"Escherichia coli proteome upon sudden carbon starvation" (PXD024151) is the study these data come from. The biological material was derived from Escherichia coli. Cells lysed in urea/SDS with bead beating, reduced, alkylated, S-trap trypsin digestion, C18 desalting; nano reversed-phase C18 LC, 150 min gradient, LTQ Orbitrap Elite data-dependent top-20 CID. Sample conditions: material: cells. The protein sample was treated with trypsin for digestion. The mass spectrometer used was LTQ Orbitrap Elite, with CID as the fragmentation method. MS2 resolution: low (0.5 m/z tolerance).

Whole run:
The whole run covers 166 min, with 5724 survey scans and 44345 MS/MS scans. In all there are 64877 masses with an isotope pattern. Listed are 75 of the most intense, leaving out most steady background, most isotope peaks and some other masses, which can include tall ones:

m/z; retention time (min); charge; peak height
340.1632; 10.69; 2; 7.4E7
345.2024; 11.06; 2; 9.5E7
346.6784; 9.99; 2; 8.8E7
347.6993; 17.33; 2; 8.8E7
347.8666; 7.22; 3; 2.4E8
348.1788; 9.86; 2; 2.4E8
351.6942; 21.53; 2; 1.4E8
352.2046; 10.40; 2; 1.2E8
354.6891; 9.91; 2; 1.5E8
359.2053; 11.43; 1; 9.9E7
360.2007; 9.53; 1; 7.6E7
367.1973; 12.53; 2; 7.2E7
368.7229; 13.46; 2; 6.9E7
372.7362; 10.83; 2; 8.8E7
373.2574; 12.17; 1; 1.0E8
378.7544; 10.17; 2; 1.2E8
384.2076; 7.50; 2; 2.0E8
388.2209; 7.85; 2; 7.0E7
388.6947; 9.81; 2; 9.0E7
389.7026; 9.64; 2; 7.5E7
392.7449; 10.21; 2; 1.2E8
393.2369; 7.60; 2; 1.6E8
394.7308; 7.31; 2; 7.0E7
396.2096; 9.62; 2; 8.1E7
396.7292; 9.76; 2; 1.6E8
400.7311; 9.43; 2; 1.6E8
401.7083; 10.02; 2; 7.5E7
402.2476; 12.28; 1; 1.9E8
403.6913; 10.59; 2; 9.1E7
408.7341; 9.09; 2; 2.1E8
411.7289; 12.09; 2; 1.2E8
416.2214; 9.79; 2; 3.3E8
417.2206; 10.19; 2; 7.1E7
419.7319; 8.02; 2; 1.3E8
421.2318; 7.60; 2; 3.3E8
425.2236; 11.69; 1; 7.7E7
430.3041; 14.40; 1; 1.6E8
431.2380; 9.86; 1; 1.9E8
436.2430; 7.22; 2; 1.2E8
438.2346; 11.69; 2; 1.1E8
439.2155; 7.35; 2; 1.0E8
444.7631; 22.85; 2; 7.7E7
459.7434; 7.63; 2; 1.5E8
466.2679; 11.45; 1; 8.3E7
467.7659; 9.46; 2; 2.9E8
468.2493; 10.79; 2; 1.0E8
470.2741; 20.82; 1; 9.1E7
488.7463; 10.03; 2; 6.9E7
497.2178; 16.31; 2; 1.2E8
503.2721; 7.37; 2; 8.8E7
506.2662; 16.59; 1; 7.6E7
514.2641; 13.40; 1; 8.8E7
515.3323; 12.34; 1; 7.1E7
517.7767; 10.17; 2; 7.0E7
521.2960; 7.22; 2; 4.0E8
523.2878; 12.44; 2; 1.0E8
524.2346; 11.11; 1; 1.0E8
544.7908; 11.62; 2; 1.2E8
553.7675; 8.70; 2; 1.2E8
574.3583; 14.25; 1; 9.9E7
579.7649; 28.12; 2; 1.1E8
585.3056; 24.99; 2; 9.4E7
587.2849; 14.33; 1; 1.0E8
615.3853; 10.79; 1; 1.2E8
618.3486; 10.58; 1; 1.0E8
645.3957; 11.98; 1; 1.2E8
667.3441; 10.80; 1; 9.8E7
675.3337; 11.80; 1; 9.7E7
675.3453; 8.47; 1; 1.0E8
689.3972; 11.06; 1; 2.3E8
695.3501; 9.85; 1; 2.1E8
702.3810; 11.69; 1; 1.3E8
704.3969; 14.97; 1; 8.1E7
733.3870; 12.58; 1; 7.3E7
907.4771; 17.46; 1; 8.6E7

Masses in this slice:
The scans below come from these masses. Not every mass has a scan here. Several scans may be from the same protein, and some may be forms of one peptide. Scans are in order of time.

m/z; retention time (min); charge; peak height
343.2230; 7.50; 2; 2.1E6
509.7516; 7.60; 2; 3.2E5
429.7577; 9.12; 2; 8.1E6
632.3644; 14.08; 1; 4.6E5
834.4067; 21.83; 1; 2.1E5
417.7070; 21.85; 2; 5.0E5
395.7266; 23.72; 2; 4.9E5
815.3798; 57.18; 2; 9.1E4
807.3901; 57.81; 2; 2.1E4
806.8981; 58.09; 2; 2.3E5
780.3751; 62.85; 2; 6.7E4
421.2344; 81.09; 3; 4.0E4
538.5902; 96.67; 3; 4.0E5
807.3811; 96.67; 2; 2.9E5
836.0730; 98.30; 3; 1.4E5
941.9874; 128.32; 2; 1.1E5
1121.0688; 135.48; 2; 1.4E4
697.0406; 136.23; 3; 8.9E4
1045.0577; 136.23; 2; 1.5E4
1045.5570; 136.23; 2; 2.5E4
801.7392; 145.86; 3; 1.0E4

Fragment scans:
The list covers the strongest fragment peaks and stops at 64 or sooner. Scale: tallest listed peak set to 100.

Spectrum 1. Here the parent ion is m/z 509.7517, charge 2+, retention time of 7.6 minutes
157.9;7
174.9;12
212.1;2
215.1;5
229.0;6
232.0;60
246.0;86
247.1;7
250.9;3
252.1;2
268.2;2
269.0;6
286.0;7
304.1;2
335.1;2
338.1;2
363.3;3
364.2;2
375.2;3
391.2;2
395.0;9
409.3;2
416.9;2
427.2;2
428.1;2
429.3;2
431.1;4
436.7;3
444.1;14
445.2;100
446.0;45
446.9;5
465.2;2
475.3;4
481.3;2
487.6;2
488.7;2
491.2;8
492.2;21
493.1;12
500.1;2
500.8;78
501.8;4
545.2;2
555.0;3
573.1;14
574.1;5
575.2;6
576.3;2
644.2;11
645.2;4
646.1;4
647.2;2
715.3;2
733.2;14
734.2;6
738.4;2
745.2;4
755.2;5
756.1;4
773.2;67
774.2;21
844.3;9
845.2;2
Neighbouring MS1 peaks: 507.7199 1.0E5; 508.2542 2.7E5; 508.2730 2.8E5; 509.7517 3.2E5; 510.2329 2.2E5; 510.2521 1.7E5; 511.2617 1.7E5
Peak labels: y1 = 174.9, y2 = 246.0, y5 = 575.2, y6 = 646.1, y7 = 733.2, y8^2 = 445.2, b2 = 286.0, b4 = 444.1, b5 = 573.1, b6 = 644.2, b7 = 773.2, b8 = 844.3, y1-NH3 = 157.9, y2-NH3 = 229.0, b2-NH3 = 269.0, b7-H2O = 755.2, a7 = 745.2, precursor-H2O^2 = 500.8, b5 isotope = 574.1, y5 isotope = 576.3, b6 isotope = 645.2, y6 isotope = 647.2, y7 isotope = 734.2, b7 isotope = 774.2, b8 isotope = 845.2
Top hit: ERSAEAEAR - 99%

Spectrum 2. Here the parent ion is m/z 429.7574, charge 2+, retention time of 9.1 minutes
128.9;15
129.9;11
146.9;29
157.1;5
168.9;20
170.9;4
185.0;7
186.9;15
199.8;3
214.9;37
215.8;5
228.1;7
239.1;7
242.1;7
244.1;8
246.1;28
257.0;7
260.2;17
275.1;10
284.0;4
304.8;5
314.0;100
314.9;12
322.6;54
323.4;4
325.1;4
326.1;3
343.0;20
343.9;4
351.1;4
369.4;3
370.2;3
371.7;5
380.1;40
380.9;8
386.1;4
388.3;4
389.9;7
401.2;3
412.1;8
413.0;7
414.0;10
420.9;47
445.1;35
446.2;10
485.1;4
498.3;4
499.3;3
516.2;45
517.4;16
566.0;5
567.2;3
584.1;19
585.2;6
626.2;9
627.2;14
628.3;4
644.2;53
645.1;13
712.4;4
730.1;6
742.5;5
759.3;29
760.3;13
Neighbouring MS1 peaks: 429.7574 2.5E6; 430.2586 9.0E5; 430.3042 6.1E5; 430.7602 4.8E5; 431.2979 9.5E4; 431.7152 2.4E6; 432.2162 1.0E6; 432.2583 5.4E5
Peak labels: y1 = 146.9, y2 = 275.1, y4 = 445.1, y5 = 516.2, y6 = 644.2, y6^2 = 322.6, y7 = 759.3, y7^2 = 380.1, b2 = 214.9, b3 = 343.0, b4 = 414.0, b6 = 584.1, b7 = 712.4, y1-H2O = 128.9, y2-H2O = 257.0, y3-H2O = 370.2, y6-H2O = 626.2, y6-NH3 = 627.2, b3-H2O = 325.1, a2 = 186.9, a4 = 386.1, precursor-H2O^2 = 420.9, y4 isotope = 446.2, y5 isotope = 517.4, b6 isotope = 585.2, y6-NH3 isotope = 628.3, y6 isotope = 645.1, y7 isotope = 760.3
Top hit: VDQAGLKK - 99%

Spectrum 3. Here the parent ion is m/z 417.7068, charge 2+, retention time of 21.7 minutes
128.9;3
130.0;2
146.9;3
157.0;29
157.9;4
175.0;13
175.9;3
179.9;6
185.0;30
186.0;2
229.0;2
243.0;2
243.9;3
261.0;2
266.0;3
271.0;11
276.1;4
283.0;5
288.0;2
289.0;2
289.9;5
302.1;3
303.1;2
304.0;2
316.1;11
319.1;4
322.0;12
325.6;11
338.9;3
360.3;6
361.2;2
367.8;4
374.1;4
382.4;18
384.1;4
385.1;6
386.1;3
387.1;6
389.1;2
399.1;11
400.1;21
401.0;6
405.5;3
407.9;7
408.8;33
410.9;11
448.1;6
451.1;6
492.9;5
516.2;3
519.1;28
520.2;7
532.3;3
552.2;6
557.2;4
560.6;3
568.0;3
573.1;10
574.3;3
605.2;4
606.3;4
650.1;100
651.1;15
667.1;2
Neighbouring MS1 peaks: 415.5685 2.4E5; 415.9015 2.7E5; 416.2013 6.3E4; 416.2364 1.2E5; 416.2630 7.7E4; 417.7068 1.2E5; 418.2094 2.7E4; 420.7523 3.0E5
Peak labels: y1 = 146.9, y3 = 319.1, y4 = 448.1, y5 = 519.1, y6 = 650.1, y6^2 = 325.6, y7^2 = 382.4, b2 = 185.0, b3 = 316.1, b4 = 387.1, b5 = 516.2, b6 = 573.1, y3-NH3 = 302.1, a2 = 157.0, a3 = 288.0, precursor-H2O^2 = 408.8, y5 isotope = 520.2, b6 isotope = 574.3, y6 isotope = 651.1
Top hit: ALMAEGDK - 99%

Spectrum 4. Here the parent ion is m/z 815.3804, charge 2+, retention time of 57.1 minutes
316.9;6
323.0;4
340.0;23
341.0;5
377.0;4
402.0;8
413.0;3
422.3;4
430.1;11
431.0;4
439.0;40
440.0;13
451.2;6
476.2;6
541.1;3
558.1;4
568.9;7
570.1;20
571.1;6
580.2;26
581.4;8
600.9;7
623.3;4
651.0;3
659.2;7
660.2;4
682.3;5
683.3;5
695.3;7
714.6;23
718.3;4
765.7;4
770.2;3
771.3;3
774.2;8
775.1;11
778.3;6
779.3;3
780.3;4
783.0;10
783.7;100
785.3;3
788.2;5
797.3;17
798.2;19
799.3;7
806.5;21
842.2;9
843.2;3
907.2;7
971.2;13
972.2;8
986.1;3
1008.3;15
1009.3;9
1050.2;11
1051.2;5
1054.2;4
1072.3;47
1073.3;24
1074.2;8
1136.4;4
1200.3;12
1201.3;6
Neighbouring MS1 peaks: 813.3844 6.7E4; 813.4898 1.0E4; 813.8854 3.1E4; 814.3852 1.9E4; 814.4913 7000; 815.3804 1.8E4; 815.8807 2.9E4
Peak labels: y3 = 451.2, y4 = 580.2, y5 = 695.3, y6 = 842.2, y7 = 971.2, y8 = 1072.3, y9 = 1200.3, b3 = 316.9, b4 = 430.1, b5 = 558.1, b6 = 659.2, b7 = 788.2, b9 = 1050.2, y8-H2O = 1054.2, b4-NH3 = 413.0, b5-NH3 = 541.1, b7-H2O = 770.2, a4 = 402.0, precursor-H2O^2 = 806.5, b4 isotope = 431.0, b6 isotope = 660.2, y6 isotope = 843.2, y7 isotope = 972.2, b9 isotope = 1051.2, y8 isotope = 1073.3, y9 isotope = 1201.3
Top hit: SDNLKTEM(ox)DEYIR - 99%

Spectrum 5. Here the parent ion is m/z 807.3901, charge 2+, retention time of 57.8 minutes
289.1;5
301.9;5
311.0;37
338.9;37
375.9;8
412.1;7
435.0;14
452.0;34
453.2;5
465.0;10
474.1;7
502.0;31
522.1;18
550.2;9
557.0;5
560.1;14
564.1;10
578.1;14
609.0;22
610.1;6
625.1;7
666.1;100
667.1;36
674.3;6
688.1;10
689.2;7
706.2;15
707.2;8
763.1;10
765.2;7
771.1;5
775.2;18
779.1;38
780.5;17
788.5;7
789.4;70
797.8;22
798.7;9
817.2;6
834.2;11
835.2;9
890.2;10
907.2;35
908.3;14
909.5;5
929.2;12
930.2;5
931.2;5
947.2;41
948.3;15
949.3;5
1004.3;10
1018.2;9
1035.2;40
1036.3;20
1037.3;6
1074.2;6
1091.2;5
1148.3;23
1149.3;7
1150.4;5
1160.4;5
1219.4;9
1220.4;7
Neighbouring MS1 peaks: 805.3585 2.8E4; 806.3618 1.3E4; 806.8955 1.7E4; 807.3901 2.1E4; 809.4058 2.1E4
Peak labels: y4 = 435.0, y5 = 522.1, y6 = 609.0, y7 = 666.1, y8 = 779.1, y9 = 907.2, y10 = 1035.2, y11 = 1148.3, y12 = 1219.4, b4 = 465.0, b5 = 578.1, b6 = 706.2, b7 = 834.2, b8 = 947.2, b9 = 1004.3, b10 = 1091.2, y9-NH3 = 890.2, y10-NH3 = 1018.2, b3-H2O = 375.9, b5-H2O = 560.1, b6-H2O = 688.1, b7-NH3 = 817.2, b8-H2O = 929.2, b10-NH3 = 1074.2, b11-H2O = 1160.4, a5 = 550.2, precursor-H2O^2 = 797.8, y7 isotope = 667.1, b6 isotope = 707.2, y9 isotope = 908.3, b8 isotope = 948.3, y10 isotope = 1036.3, y11 isotope = 1149.3, y12 isotope = 1220.4
Top hit: YTEALQQIGSSSNSK via the M+1 peak - 35% / YTEALQQ(deam)IGSSSNSK - 25% / YTEALQQIGSSSN(deam)SK - 15% / YTEALQ(deam)QIGSSSNSK - 10%

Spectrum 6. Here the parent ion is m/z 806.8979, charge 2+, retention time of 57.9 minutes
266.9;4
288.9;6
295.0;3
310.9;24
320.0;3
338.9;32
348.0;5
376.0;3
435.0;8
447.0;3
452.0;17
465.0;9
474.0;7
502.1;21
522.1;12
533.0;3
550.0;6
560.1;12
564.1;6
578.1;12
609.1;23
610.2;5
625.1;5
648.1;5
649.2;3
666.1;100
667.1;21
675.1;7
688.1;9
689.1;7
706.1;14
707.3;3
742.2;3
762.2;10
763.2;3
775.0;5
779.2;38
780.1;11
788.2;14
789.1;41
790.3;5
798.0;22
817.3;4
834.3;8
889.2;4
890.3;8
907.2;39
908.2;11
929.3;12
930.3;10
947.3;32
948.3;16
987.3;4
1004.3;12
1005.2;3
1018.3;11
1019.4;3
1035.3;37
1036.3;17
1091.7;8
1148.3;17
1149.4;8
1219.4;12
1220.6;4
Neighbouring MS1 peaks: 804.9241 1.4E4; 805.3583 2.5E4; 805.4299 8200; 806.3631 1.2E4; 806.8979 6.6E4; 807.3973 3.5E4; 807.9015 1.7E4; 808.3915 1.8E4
Peak labels: y3 = 348.0, y4 = 435.0, y5 = 522.1, y6 = 609.1, y7 = 666.1, y8 = 779.2, y9 = 907.2, y10 = 1035.3, y11 = 1148.3, y12 = 1219.4, b4 = 465.0, b5 = 578.1, b6 = 706.1, b7 = 834.3, b8 = 947.3, b9 = 1004.3, y7-H2O = 648.1, y8-NH3 = 762.2, y9-H2O = 889.2, y9-NH3 = 890.3, y10-NH3 = 1018.3, b3-H2O = 376.0, b4-H2O = 447.0, b5-H2O = 560.1, b6-H2O = 688.1, b7-NH3 = 817.3, b8-H2O = 929.3, b9-NH3 = 987.3, a5 = 550.0, precursor-H2O^2 = 798.0, y7 isotope = 667.1, b6 isotope = 707.3, y8-NH3 isotope = 763.2, y8 isotope = 780.1, y9 isotope = 908.2, b8 isotope = 948.3, b9 isotope = 1005.2, y10-NH3 isotope = 1019.4, y10 isotope = 1036.3, y11 isotope = 1149.4, y12 isotope = 1220.6
Top hit: YTEALQQIGSSSNSK - 99%

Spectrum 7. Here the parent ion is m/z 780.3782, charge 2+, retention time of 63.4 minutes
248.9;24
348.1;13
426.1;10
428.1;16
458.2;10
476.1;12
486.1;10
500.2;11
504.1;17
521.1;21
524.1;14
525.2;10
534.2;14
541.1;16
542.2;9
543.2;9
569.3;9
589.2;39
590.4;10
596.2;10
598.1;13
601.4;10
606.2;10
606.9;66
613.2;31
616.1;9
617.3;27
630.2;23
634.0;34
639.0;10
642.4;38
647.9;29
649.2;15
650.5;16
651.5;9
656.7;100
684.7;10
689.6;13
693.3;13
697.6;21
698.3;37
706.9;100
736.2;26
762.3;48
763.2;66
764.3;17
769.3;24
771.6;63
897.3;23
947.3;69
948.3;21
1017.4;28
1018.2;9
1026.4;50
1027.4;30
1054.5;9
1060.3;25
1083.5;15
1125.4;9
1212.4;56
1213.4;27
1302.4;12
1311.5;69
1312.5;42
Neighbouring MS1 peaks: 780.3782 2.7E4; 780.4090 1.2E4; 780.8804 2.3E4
Peak labels: y2 = 248.9, y3 = 348.1, y5 = 534.2, y8 = 947.3, y9 = 1060.3, y11 = 1302.4, b4 = 500.2, b5 = 613.2, b6 = 769.3, b7 = 897.3, b8 = 1026.4, b9 = 1083.5, b10 = 1212.4, b10^2 = 606.9, b11 = 1311.5, b12^2 = 706.9, b5-NH3 = 596.2, precursor-H2O^2 = 771.6, y8 isotope = 948.3, b8 isotope = 1027.4, b10 isotope = 1213.4, b11 isotope = 1312.5
Top hit: WANQIRQEGEVTE - 99%

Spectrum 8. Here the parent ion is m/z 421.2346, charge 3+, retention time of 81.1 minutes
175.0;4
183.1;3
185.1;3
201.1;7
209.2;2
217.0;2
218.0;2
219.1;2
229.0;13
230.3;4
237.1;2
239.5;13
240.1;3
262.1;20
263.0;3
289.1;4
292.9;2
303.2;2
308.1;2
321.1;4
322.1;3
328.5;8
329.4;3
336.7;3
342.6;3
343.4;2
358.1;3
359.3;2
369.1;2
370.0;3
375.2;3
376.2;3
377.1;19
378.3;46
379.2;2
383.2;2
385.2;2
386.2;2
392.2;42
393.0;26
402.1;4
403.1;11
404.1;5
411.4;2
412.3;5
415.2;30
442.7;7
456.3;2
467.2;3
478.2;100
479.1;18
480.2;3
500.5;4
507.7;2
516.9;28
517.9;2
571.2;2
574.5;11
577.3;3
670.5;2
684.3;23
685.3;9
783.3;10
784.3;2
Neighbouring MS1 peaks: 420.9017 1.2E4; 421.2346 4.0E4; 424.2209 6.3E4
Peak labels: y1 = 175.0, y2 = 262.1, y3 = 377.1, y4 = 478.2, y4^2 = 239.5, y5 = 577.3, y5^2 = 289.1, y7^2 = 403.1, y8^2 = 467.2, y9^2 = 516.9, y10^2 = 574.5, b2 = 229.0, b5 = 571.2, b6 = 684.3, b7 = 783.3, b7^2 = 392.2, b8^2 = 442.7, a2 = 201.1, precursor-H2O^3 = 415.2, y4 isotope = 479.1, b6 isotope = 685.3, b7 isotope = 784.3
Top hit: LDVKDIVTDSR via the M+1 peak - 90% / M(ox)TEAELLGLIR - 5%
More than one peptide fits the precursor and some of the fragments.

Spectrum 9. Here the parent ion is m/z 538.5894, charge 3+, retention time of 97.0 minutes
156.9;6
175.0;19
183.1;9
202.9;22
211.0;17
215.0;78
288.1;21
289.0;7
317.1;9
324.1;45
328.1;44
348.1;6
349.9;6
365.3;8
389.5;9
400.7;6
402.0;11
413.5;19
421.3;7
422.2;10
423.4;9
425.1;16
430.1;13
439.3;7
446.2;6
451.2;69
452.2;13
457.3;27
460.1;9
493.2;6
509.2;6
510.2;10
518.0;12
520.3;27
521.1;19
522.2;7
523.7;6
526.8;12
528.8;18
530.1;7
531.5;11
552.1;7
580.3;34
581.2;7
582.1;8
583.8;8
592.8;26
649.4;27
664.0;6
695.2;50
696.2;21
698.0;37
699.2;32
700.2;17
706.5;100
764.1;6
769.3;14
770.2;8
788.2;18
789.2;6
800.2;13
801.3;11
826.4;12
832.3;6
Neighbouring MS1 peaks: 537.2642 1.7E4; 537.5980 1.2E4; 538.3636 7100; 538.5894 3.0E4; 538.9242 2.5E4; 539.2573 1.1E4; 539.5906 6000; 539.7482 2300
Against scan 4, this peptide measures about 16.00 Da lighter. Shared peaks include scan 4's b3, b4, b7, y3, y4 and y5. Shifted by that mass: that scan's y6 to 826.4.
Peak labels: y1 = 175.0, y2 = 288.1, y3 = 451.2, y4 = 580.3, y5 = 695.2, y5^2 = 348.1, y6 = 826.4, y6^2 = 413.5, y8^2 = 528.8, y9^2 = 592.8, y10^2 = 649.4, y11^2 = 706.5, b2 = 202.9, b3 = 317.1, b4 = 430.1, b7 = 788.2, b8^2 = 460.1, b10^2 = 582.1, y1-H2O = 156.9, y9-H2O^2 = 583.8, a5 = 530.1, y3 isotope = 452.2, y4 isotope = 581.2, y5 isotope = 696.2, b7 isotope = 789.2
Top hit: SDNLKTEMDEYIR - 99%

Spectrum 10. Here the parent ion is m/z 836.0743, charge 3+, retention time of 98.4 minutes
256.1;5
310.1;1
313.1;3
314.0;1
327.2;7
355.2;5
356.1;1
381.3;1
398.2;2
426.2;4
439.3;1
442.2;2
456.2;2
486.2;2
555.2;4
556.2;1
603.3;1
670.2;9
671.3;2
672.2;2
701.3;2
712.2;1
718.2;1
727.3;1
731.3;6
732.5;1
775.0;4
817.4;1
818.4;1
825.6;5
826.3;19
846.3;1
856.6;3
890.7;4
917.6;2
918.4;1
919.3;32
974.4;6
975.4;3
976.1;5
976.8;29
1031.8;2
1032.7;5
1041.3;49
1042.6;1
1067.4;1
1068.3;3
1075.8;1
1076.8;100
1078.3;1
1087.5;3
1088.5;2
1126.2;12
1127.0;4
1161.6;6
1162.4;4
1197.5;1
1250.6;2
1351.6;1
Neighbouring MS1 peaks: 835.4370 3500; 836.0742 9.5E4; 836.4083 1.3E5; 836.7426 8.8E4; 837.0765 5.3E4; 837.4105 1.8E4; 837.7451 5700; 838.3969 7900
Peak labels: y7 = 731.3, y10 = 974.4, y11 = 1087.5, y12 = 1250.6, y13 = 1351.6, y16^2 = 826.3, y18^2 = 919.3, y19^2 = 976.8, y20^2 = 1041.3, y21^2 = 1076.8, y22^2 = 1126.2, y23^2 = 1161.6, b3 = 256.1, b4 = 355.2, b5 = 426.2, b6 = 555.2, b7 = 670.2, a4 = 327.2, b4 isotope = 356.1, b6 isotope = 556.2, b7 isotope = 671.3, y7 isotope = 732.5, y10 isotope = 975.4, y11 isotope = 1088.5
Top hit: IAAVAEDGEPCVTYIGADGAGHYVK - 99%

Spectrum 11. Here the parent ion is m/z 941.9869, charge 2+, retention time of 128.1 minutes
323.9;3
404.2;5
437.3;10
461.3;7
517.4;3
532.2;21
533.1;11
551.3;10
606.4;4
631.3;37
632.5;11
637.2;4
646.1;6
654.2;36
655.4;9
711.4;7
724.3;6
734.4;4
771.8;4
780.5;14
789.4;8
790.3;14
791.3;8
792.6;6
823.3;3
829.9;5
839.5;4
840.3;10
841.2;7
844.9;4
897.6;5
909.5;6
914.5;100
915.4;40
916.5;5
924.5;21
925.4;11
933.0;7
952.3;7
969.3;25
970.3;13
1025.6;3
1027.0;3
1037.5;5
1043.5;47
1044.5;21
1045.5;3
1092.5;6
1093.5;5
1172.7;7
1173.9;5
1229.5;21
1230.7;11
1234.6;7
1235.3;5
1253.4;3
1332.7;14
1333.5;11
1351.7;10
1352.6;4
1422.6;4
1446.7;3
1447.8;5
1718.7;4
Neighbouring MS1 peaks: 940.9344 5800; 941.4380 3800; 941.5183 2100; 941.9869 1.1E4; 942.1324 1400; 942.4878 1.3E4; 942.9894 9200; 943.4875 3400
Peak labels: nothing assigned
Top hit: no peptide assigned

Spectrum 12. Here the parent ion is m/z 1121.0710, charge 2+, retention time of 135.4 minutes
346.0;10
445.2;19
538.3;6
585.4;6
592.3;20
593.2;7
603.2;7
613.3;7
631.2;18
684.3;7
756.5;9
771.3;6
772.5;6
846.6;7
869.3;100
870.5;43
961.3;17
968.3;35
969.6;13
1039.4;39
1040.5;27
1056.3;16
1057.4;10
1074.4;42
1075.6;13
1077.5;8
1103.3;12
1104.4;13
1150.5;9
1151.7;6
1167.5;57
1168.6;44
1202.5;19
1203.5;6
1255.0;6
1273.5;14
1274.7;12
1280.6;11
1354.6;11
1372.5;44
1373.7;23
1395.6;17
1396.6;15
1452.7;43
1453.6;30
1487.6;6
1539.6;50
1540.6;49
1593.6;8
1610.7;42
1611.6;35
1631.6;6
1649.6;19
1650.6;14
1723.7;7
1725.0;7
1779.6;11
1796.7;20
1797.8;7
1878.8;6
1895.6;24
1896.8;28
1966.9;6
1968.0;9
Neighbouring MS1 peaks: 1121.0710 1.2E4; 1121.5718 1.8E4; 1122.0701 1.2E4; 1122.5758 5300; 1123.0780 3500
Peak labels: y3 = 346.0, y4 = 445.2, y5 = 592.3, y7 = 869.3, y8 = 968.3, y9 = 1039.4, y10 = 1167.5, y11 = 1280.6, y12 = 1395.6, y13 = 1452.7, y14 = 1539.6, y15 = 1610.7, y16 = 1723.7, b6 = 631.2, b10 = 961.3, b11 = 1074.4, b12 = 1202.5, b13 = 1273.5, b14 = 1372.5, b16 = 1649.6, b17 = 1796.7, b19 = 1966.9, y10-NH3 = 1150.5, y15-NH3 = 1593.6, b6-H2O = 613.3, b7-H2O = 684.3, b8-H2O = 771.3, b11-H2O = 1056.3, b14-H2O = 1354.6, b16-H2O = 1631.6, b18-NH3 = 1878.8, a6 = 603.2, y5 isotope = 593.2, y7 isotope = 870.5, y9 isotope = 1040.5, b11-H2O isotope = 1057.4, b11 isotope = 1075.6, y10 isotope = 1168.6, b12 isotope = 1203.5, y12 isotope = 1396.6, y13 isotope = 1453.6, y14 isotope = 1540.6, y15 isotope = 1611.6, b16 isotope = 1650.6, b17 isotope = 1797.8
Top hit: MVSEAIASGDIQAVNYFVAQK - 99%

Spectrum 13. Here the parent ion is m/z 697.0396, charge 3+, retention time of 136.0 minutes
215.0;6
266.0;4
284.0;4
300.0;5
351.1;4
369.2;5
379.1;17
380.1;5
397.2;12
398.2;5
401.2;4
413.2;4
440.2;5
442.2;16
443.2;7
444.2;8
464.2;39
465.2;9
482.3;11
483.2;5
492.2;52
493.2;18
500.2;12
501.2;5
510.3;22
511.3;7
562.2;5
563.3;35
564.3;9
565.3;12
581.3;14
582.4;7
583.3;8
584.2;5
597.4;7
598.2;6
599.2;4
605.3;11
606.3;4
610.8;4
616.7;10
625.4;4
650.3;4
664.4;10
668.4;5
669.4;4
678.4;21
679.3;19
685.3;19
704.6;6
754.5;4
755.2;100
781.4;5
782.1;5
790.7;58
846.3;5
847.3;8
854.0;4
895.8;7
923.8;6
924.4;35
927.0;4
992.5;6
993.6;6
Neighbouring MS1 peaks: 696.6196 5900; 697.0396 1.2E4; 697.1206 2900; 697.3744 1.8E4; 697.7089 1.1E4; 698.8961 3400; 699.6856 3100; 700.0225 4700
Peak labels: y4 = 444.2, y7 = 846.3, y13^2 = 755.2, y14^2 = 790.7, y15^2 = 847.3, y15^3 = 565.3, y17^2 = 924.4, y17^3 = 616.7, b3 = 300.0, b4 = 397.2, b5 = 510.3, b6 = 581.3, b4-H2O = 379.1, b6-H2O = 563.3, b7-H2O = 664.4, a2 = 215.0, a5 = 482.3, y8^2 or b5-H2O = 492.2, b4-H2O isotope = 380.1, b5 isotope = 511.3, b6-H2O isotope = 564.3, b6 isotope = 582.4
Top hit: EIGPLATPDVLHWTDSLPK - 99%

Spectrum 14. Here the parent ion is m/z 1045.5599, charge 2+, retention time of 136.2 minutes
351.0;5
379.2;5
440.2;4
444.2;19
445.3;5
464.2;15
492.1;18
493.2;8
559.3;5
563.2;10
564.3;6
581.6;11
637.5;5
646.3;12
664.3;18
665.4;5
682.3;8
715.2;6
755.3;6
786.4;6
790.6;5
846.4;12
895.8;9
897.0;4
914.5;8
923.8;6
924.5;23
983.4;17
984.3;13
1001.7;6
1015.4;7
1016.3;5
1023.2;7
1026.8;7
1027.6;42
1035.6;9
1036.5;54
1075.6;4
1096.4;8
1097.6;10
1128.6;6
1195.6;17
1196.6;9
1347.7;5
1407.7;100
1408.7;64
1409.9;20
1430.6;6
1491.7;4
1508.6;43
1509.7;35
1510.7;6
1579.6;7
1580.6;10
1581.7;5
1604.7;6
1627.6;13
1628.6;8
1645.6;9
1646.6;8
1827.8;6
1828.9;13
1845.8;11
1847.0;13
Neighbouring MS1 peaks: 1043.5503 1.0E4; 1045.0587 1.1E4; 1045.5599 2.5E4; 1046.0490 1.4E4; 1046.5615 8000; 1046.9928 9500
Peak labels: y4 = 444.2, y5 = 559.3, y7 = 846.4, y8 = 983.4, y9 = 1096.4, y10 = 1195.6, y12 = 1407.7, y13 = 1508.6, y13^2 = 755.3, y14 = 1579.6, y14^2 = 790.6, y16^2 = 895.8, b7 = 682.3, b17 = 1845.8, y13-NH3 = 1491.7, y17-H2O = 1828.9, b4-H2O = 379.2, b5-H2O = 492.1, b6-H2O = 563.2, b7-H2O = 664.3, b15-H2O = 1627.6, b17-H2O = 1827.8, precursor-H2O^2 = 1036.5, y4 isotope = 445.3, b7-H2O isotope = 665.4, y8 isotope = 984.3, y10 isotope = 1196.6, y12 isotope = 1408.7, y13 isotope = 1509.7, b15-H2O isotope = 1628.6
Top hit: EIGPLATPDVLHWTDSLPK via the M+1 peak - 99%

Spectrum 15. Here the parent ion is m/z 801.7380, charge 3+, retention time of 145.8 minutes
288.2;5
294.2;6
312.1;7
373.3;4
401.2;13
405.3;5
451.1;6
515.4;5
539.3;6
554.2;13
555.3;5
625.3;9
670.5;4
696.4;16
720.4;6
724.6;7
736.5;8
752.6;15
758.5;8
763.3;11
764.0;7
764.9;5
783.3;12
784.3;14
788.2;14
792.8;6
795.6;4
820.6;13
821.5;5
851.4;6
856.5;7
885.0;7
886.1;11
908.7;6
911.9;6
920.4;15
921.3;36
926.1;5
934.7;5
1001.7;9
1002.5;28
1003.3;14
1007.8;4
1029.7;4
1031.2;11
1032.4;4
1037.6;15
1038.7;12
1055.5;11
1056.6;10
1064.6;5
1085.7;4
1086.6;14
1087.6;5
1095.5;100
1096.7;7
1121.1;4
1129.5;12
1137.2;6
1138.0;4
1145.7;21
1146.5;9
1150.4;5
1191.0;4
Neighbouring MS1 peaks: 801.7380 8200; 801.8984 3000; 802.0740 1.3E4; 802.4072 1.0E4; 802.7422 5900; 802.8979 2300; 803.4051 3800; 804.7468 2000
Peak labels: nothing assigned
Top hit: none found

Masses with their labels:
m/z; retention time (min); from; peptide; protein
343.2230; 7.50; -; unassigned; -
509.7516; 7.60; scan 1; ERSAEAEAR; qmcA
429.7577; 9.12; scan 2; VDQAGLKK; ptsG
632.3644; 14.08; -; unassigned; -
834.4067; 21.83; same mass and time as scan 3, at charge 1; ALMAEGDK; acs
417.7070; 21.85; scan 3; ALMAEGDK; acs
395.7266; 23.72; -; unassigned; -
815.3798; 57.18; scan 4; SDNLKTEM(ox)DEYIR; ptsG
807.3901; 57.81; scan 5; YTEALQQIGSSSNSK via the M+1 peak (modification uncertain); qmcA
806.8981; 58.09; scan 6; YTEALQQIGSSSNSK; qmcA
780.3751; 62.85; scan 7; WANQIRQEGEVTE; cedA
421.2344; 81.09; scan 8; LDVKDIVTDSR via the M+1 peak; hflC
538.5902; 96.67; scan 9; SDNLKTEMDEYIR; ptsG
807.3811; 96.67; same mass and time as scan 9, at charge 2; SDNLKTEMDEYIR; ptsG
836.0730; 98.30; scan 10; IAAVAEDGEPCVTYIGADGAGHYVK; gnd
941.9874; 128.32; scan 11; unassigned; -
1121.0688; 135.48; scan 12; MVSEAIASGDIQAVNYFVAQK; qmcA
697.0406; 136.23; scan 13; EIGPLATPDVLHWTDSLPK; acs
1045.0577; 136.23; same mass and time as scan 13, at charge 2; EIGPLATPDVLHWTDSLPK; acs
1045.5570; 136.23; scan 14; EIGPLATPDVLHWTDSLPK via the M+1 peak; acs
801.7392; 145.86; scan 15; unassigned; -

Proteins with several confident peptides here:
- Scans 1, 5, 6 and 12: 3 peptides of Protein QmcA (qmcA, P0AA55). These scans cover residues 226-234 and 238-273 of its 305 residues.
- Scans 2, 4 and 9: 2 peptides of PTS system glucose-specific EIICB component (ptsG, P69788). These scans cover residues 435-442 and 463-475 of its 477 residues.
- Scans 3, 13 and 14: 2 peptides of Acetyl-coenzyme A synthetase (acs, P27550). These scans cover residues 363-370 and 586-604 of its 652 residues.